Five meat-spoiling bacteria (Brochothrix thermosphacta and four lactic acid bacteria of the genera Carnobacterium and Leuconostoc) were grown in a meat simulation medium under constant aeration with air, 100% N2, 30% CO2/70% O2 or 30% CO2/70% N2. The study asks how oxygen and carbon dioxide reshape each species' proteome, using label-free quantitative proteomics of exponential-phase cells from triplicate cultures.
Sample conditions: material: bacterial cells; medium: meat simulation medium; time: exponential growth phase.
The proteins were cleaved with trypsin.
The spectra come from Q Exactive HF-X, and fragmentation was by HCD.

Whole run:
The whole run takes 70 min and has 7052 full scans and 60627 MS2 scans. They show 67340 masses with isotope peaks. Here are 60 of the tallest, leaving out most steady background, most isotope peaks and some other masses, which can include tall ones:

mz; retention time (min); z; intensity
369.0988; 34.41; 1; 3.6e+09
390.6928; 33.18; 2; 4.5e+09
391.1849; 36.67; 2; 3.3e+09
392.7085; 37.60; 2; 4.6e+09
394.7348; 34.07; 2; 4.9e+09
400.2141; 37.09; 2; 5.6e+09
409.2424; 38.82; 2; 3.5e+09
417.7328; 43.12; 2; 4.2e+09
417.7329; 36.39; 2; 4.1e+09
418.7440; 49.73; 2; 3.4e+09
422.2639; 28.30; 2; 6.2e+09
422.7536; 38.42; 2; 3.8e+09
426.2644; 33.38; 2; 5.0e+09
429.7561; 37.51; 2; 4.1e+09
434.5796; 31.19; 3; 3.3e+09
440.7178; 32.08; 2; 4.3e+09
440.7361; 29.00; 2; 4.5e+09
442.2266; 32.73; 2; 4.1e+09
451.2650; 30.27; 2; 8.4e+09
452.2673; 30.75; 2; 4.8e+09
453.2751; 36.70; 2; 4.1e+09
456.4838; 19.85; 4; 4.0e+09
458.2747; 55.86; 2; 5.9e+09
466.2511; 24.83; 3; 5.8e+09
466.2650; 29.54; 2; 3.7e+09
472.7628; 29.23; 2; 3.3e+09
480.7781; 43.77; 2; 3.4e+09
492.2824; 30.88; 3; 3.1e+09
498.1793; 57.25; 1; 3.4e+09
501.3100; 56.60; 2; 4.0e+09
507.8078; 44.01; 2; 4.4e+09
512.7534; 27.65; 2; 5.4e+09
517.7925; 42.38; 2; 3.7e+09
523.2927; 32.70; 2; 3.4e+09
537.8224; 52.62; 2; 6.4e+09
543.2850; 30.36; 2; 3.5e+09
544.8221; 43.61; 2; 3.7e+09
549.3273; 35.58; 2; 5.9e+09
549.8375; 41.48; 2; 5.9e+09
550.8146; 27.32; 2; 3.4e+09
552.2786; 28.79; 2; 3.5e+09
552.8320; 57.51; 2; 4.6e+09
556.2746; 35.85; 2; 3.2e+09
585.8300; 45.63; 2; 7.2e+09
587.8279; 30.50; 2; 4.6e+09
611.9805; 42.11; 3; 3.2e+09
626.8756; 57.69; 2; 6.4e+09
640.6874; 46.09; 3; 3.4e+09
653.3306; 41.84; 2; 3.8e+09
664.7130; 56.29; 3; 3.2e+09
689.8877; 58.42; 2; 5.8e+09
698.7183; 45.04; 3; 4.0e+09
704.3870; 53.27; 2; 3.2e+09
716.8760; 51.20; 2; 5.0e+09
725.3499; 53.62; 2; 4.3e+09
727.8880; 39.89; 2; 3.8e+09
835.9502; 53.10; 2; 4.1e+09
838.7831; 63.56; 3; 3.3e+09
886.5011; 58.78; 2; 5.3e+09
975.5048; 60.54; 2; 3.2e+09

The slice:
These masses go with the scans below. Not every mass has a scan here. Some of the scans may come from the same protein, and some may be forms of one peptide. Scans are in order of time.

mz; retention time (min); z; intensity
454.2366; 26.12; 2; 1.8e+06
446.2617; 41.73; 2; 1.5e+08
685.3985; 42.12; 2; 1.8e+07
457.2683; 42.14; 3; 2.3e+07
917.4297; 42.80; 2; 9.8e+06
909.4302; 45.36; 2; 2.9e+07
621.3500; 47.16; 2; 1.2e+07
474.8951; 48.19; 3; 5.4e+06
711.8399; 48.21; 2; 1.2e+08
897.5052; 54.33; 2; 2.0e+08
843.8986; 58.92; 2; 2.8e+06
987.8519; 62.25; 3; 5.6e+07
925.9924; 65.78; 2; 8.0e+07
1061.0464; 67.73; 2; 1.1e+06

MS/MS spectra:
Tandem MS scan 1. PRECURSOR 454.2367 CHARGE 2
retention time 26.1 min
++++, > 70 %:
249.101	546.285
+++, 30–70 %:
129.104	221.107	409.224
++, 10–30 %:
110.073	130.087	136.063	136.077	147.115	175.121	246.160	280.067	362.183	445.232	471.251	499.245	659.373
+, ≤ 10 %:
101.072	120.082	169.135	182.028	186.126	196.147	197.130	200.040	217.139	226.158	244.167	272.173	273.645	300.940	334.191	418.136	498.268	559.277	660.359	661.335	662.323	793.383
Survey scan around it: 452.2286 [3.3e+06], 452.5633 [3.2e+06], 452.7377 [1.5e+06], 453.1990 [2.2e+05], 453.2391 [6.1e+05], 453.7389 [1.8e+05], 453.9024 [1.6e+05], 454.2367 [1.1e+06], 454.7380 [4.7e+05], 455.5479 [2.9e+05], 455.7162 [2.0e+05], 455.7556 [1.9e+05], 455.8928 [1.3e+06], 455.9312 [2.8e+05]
Putative peptide: [Gln->pyro-Glu]-QHLHYAR 0.99
Peaks accounted for: [(175.121, "y1"), (246.160, "y2"), (409.224, "y3"), (546.285, "y4"), (273.645, "y4(2+)"), (659.373, "y5"), (249.101, "b2"), (362.183, "b3"), (499.245, "b4"), (221.107, "a2"), (334.191, "a3"), (471.251, "a4"), (445.232, "precursor-H2O(2+)"), (101.072, "imm Q"), (110.073, "imm H"), (136.077, "imm Y")]

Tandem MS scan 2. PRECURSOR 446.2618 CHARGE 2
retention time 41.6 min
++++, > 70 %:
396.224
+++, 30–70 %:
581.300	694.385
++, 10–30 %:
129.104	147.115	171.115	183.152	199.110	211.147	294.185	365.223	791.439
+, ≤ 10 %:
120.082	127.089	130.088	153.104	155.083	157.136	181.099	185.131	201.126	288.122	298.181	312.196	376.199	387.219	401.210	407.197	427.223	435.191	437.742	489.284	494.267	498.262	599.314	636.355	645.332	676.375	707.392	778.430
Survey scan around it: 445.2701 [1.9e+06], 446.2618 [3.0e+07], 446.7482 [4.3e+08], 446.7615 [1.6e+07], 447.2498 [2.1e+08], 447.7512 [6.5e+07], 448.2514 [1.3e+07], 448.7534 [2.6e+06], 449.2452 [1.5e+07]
Putative peptide: IAAFLSNR 0.90
Peaks accounted for: [(376.199, "y3"), (489.284, "y4"), (636.355, "y5"), (707.392, "y6"), (778.430, "y7"), (185.131, "b2"), (157.136, "a2"), (120.082, "imm F")]
Probable second peptide in the scan: TPLSEAFK/2 at m/z 446.75, with y1 147.115, b2 199.110, y2 294.185, b3 312.196, y3 365.223, y4 494.267, y5 581.300, b6 599.314, y6 694.385, y7 791.439

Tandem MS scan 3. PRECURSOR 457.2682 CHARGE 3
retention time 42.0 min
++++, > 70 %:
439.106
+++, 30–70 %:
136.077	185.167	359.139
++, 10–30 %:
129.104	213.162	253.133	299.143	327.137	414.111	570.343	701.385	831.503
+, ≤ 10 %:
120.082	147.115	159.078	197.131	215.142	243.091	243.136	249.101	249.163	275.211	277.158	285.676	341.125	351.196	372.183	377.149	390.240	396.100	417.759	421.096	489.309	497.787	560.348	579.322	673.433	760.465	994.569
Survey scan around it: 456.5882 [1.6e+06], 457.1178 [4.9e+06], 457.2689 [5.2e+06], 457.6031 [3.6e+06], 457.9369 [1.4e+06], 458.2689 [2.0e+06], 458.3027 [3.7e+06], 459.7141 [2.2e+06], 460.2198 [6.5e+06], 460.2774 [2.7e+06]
Putative peptide: VIYYASLAVDKK 0.99
Peaks accounted for: [(147.115, "y1"), (275.211, "y2"), (390.240, "y3"), (489.309, "y4"), (560.348, "y5"), (673.433, "y6"), (760.465, "y7"), (831.503, "y8"), (994.569, "y9"), (497.787, "y9(2+)"), (579.322, "y10(2+)"), (213.162, "b2"), (129.104, "y1-H2O"), (185.167, "a2"), (136.077, "imm Y")]

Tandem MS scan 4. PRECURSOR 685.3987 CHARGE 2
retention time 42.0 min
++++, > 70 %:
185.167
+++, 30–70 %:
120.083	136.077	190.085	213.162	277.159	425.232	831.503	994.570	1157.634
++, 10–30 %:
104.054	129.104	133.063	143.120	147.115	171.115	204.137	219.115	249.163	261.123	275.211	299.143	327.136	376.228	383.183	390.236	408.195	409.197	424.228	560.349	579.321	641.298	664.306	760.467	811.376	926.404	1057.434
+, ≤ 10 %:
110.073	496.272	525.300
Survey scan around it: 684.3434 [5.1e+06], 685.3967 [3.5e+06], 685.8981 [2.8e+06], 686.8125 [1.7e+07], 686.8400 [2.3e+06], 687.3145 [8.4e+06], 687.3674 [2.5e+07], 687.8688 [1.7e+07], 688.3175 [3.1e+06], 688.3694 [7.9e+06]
The same neutral mass as scan 3, in a different charge state and at about the same time. Shared peaks include scan 3's y1, y2, y3, y5, y7, y8, y9 and y10(2+).
Putative peptide: VIYYASLAVDKK 0.99
Peaks accounted for: [(147.115, "y1"), (275.211, "y2"), (390.236, "y3"), (560.349, "y5"), (760.467, "y7"), (831.503, "y8"), (994.570, "y9"), (1157.634, "y10"), (579.321, "y10(2+)"), (213.162, "b2"), (376.228, "b3"), (129.104, "y1-H2O"), (185.167, "a2"), (143.120, "int(AV-CO)"), (171.115, "int(AV)"), (249.163, "int(IY-CO)"), (277.159, "int(IY)"), (299.143, "int(YY-CO)"), (327.136, "int(YY)"), (136.077, "imm Y")]

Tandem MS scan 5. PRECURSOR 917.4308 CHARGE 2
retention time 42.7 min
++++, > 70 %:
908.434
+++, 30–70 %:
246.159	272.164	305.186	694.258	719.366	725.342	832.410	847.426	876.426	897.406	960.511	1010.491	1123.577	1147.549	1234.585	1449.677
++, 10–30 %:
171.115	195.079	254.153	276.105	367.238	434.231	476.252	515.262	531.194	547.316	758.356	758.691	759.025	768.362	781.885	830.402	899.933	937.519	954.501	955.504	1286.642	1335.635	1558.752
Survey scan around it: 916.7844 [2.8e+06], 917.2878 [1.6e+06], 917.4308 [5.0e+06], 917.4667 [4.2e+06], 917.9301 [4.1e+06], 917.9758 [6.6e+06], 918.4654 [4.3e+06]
Putative peptide: QM[Oxidation]GTNYYLQGDIESAK 0.99
Peaks accounted for: [(305.186, "y3"), (434.231, "y4"), (547.316, "y5"), (719.366, "y7"), (847.426, "y8"), (960.511, "y9"), (1123.577, "y10"), (1286.642, "y11"), (1558.752, "y14"), (276.105, "b2"), (830.402, "y8-NH3"), (531.194, "b5-NH3"), (694.258, "b6-NH3"), (908.434, "precursor-H2O(2+)")]
Probable second peptide in the scan: GITINTSHIEYETEAR/2 at m/z 917.46, with b2 171.115, y2 246.159, b3 272.164, y4 476.252, y6 768.362, y7 897.406, b9 937.519, y8 1010.491, y9 1147.549, y10 1234.585, y11 1335.635, y12 1449.677

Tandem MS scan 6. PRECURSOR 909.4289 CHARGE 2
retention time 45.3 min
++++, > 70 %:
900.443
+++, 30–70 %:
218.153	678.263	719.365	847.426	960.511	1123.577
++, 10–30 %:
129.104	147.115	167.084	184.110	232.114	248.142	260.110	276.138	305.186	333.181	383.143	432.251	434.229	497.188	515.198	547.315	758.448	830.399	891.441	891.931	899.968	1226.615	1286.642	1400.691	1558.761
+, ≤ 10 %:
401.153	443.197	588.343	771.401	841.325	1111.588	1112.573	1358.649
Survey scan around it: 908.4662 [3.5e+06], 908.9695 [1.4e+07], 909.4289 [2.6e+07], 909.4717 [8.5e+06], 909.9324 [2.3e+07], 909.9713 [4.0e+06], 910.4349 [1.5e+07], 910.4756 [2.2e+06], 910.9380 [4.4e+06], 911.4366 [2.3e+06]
Against scan 5, this peptide measures about 16.00 Da lighter. Recurring here: scan 5's y4, y5, y7, y8, y9, y10, y11 and y14.
Putative peptide: QMGTNYYLQGDIESAK 0.90
Peaks accounted for: [(147.115, "y1"), (218.153, "y2"), (305.186, "y3"), (434.229, "y4"), (547.315, "y5"), (719.365, "y7"), (847.426, "y8"), (960.511, "y9"), (1123.577, "y10"), (1286.642, "y11"), (1400.691, "y12"), (1558.761, "y14"), (260.110, "b2"), (129.104, "y1-H2O"), (830.399, "y8-NH3"), (401.153, "b4-NH3"), (515.198, "b5-NH3"), (678.263, "b6-NH3"), (841.325, "b7-NH3"), (232.114, "a2")]

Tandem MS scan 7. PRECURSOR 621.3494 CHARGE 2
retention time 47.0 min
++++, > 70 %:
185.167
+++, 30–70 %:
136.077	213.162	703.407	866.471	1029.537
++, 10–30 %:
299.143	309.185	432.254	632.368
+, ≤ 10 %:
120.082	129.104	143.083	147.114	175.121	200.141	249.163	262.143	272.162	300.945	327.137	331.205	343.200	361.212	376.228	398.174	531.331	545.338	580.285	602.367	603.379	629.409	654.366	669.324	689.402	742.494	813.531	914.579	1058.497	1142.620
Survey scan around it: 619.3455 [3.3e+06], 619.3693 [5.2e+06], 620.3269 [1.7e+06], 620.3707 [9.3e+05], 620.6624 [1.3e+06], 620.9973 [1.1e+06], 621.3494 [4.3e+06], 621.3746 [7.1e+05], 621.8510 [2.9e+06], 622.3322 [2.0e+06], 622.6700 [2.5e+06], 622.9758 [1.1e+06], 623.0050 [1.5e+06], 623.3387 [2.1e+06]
Against scan 3, the neutral mass is about 128.10 Da lighter. Shared peaks include that scan's b2 and y1. Moved by the same mass: scan 3's y3 to 262.143 (y2 here), y4 to 361.212 (y3 here), y5 to 432.254 (y4 here), y6 to 545.338 (y5 here), y7 to 632.368 (y6 here).
Putative peptide: VIYYASLAVDK 0.99
Peaks accounted for: [(147.114, "y1"), (262.143, "y2"), (361.212, "y3"), (432.254, "y4"), (545.338, "y5"), (632.368, "y6"), (703.407, "y7"), (866.471, "y8"), (1029.537, "y9"), (1142.620, "y10"), (213.162, "b2"), (376.228, "b3"), (129.104, "y1-H2O"), (343.200, "y3-H2O"), (185.167, "a2"), (272.162, "int(ASL)"), (299.143, "int(YY-CO)"), (327.137, "int(YY)"), (398.174, "int(YYA)"), (136.077, "imm Y")]

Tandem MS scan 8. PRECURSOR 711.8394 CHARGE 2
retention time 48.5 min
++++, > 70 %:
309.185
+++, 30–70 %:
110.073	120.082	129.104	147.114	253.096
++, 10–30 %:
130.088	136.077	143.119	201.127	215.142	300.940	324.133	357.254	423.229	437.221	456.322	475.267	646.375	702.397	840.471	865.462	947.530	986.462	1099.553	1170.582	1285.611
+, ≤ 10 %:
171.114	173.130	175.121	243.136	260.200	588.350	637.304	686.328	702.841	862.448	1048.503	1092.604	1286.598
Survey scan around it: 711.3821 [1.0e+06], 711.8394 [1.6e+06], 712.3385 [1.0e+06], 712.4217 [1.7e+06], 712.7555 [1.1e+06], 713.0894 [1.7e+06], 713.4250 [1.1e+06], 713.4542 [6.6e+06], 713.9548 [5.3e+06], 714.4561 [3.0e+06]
Putative peptide: HDALAEFSEFEK 0.99
Peaks accounted for: [(147.114, "y1"), (423.229, "y3"), (986.462, "y8"), (1099.553, "y9"), (1170.582, "y10"), (1285.611, "y11"), (253.096, "b2"), (324.133, "b3"), (437.221, "b4"), (637.304, "b6"), (129.104, "y1-H2O"), (130.088, "y1-NH3"), (702.841, "precursor-H2O(2+)"), (110.073, "imm H"), (120.082, "imm F")]

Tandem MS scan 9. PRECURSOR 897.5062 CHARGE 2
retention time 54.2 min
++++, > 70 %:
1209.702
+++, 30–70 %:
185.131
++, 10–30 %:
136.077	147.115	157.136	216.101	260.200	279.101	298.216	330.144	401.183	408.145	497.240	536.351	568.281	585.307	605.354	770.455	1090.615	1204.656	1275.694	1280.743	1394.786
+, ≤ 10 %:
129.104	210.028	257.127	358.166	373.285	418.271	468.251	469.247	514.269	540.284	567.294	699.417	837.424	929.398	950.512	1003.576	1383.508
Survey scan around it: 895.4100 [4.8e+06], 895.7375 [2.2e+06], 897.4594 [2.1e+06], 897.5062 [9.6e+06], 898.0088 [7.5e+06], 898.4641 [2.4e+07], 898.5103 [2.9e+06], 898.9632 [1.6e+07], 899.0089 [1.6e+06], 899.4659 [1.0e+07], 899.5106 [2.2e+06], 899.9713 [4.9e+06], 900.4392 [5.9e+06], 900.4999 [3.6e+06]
Putative peptide: ALSQNAPTIQAYYILK 0.99
Peaks accounted for: [(147.115, "y1"), (260.200, "y2"), (373.285, "y3"), (536.351, "y4"), (699.417, "y5"), (770.455, "y6"), (1209.702, "y10"), (605.354, "y10(2+)"), (1280.743, "y11"), (1394.786, "y12"), (185.131, "b2"), (514.269, "b5"), (585.307, "b6"), (129.104, "y1-H2O"), (497.240, "b5-NH3"), (567.294, "b6-H2O"), (568.281, "b6-NH3"), (157.136, "a2"), (216.101, "int(SQ)"), (330.144, "int(SQN)"), (401.183, "int(SQNA)"), (136.077, "imm Y")]
Probable second peptide in the scan: YDELANSTEILETGIK/2 at m/z 898.46, with b2 279.101, b3 408.145, y4 418.271, y9 1003.576, y10 1090.615, y11 1204.656, y12 1275.694

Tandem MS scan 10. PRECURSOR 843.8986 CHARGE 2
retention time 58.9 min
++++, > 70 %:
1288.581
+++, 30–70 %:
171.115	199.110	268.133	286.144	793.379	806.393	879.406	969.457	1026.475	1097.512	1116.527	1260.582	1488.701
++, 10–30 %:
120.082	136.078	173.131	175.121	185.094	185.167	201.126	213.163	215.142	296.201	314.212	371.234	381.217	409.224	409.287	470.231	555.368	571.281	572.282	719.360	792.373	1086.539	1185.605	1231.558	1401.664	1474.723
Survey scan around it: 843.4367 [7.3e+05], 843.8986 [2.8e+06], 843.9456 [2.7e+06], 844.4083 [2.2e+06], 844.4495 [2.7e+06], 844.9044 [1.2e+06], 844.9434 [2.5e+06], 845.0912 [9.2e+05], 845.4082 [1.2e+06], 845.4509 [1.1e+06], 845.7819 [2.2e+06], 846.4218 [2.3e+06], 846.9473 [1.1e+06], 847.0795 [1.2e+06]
Putative peptide: TPSLGDFYSFYAYR 0.90
Peaks accounted for: [(175.121, "y1"), (409.224, "y3"), (719.360, "y5"), (806.393, "y6"), (969.457, "y7"), (1116.527, "y8"), (1231.558, "y9"), (1288.581, "y10"), (1401.664, "y11"), (1488.701, "y12"), (793.379, "y13(2+)"), (199.110, "b2"), (286.144, "b3"), (571.281, "b6"), (268.133, "b3-H2O"), (381.217, "b4-H2O"), (1097.512, "b10-H2O"), (1260.582, "b11-H2O"), (171.115, "a2"), (173.131, "int(SL-CO)"), (185.094, "int(PS)"), (201.126, "int(SL)"), (470.231, "int(PSLGD)"), (120.082, "imm F"), (136.078, "imm Y")]

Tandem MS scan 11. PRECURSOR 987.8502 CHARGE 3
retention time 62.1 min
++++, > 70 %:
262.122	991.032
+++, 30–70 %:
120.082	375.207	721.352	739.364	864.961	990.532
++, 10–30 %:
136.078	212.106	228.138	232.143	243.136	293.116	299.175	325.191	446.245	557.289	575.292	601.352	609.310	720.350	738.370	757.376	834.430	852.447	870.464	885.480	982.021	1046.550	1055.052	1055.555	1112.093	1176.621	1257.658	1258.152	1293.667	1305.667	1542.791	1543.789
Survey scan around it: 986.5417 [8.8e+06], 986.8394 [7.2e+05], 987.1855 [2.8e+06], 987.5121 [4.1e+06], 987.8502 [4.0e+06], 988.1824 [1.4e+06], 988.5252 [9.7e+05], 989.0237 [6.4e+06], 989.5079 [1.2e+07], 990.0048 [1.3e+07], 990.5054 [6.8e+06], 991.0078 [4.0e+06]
Putative peptide: FNLAYELEPN[Deamidated]LLTANELEFHGALQGR as its M+1 isotope 0.45; or FNLAYELEPNLLTANELEFHGALQGR as its M+2 isotope 0.35; or FNLAYELEPNLLTAN[Deamidated]ELEFHGALQGR as its M+1 isotope 0.10
Fragments explained for the leading candidate: [(232.143, "y2"), (601.352, "y6"), (885.480, "y8"), (1542.791, "y14"), (1112.093, "y20(2+)"), (1258.152, "y22(2+)"), (1293.667, "y23(2+)"), (262.122, "b2"), (375.207, "b3"), (446.245, "b4"), (609.310, "b5"), (982.021, "y18-H2O(2+)"), (720.350, "b6-H2O"), (299.175, "int(NLA)"), (120.082, "imm F"), (136.078, "imm Y"), (721.352, "b6-H2O iso1"), (1543.789, "y14 iso1")]

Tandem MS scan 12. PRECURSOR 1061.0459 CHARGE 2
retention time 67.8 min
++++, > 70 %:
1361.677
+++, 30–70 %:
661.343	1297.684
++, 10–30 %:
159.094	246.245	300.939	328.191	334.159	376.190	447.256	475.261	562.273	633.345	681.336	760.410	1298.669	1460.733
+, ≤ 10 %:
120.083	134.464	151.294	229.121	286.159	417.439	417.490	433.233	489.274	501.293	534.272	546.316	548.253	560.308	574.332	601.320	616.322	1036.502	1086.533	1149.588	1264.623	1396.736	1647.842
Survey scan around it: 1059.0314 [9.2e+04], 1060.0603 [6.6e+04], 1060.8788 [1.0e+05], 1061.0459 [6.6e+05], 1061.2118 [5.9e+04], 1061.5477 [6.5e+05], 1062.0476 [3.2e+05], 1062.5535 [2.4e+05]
Putative peptide: VDLFWVPDLSEM[Oxidation]LANVEK 0.99
Peaks accounted for: [(489.274, "y4"), (560.308, "y5"), (1036.502, "y9"), (1149.588, "y10"), (1264.623, "y11"), (1361.677, "y12"), (681.336, "y12(2+)"), (1460.733, "y13"), (328.191, "b3"), (475.261, "b4"), (661.343, "b5"), (760.410, "b6"), (1297.684, "y12-CH4SO"), (633.345, "a5"), (229.121, "int(DL)"), (286.159, "int(WV)"), (334.159, "int(FW)"), (376.190, "int(DLF)"), (546.316, "int(LFWV)"), (562.273, "int(DLFW)"), (120.083, "imm F"), (159.094, "imm W")]

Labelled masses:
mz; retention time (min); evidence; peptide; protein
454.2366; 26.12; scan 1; [Gln->pyro-Glu]-QHLHYAR; Helix-turn-helix transcriptional regulator (A0AB35G0Y9)
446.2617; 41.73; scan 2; IAAFLSNR; Helix-turn-helix transcriptional regulator (A0AB35G0Y9)
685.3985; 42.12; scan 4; VIYYASLAVDKK; Helix-turn-helix transcriptional regulator (A0AB35G0Y9)
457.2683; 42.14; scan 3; VIYYASLAVDKK; Helix-turn-helix transcriptional regulator (A0AB35G0Y9)
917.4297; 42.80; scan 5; QM[Oxidation]GTNYYLQGDIESAK; Helix-turn-helix transcriptional regulator (A0AB35G0Y9)
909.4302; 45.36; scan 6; QMGTNYYLQGDIESAK; Helix-turn-helix transcriptional regulator (A0AB35G0Y9)
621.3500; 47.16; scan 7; VIYYASLAVDK; Helix-turn-helix transcriptional regulator (A0AB35G0Y9)
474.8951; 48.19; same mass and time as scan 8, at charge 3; HDALAEFSEFEK; Helix-turn-helix transcriptional regulator (A0AB35G0Y9)
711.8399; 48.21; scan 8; HDALAEFSEFEK; Helix-turn-helix transcriptional regulator (A0AB35G0Y9)
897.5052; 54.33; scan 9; ALSQNAPTIQAYYILK; Helix-turn-helix transcriptional regulator (A0AB35G0Y9)
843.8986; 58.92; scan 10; TPSLGDFYSFYAYR; Helix-turn-helix transcriptional regulator (A0AB35G0Y9)
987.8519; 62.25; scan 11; FNLAYELEPN[Deamidated]LLTANELEFHGALQGR as its M+1 isotope (uncertain); Helix-turn-helix transcriptional regulator (A0AB35G0Y9)
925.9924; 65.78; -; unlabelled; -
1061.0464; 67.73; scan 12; VDLFWVPDLSEM[Oxidation]LANVEK; Helix-turn-helix transcriptional regulator (A0AB35G0Y9)

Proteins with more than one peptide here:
- Scans 1, 2, 3, 4, 5, 6, 7, 8, 9, 10, 11 and 12: 10 peptides of Helix-turn-helix transcriptional regulator (KII88_08650, A0AB35G0Y9). These scans cover residues 91-118, 132-173, 176-201, 232-249 and 259-273 of its 288 residues.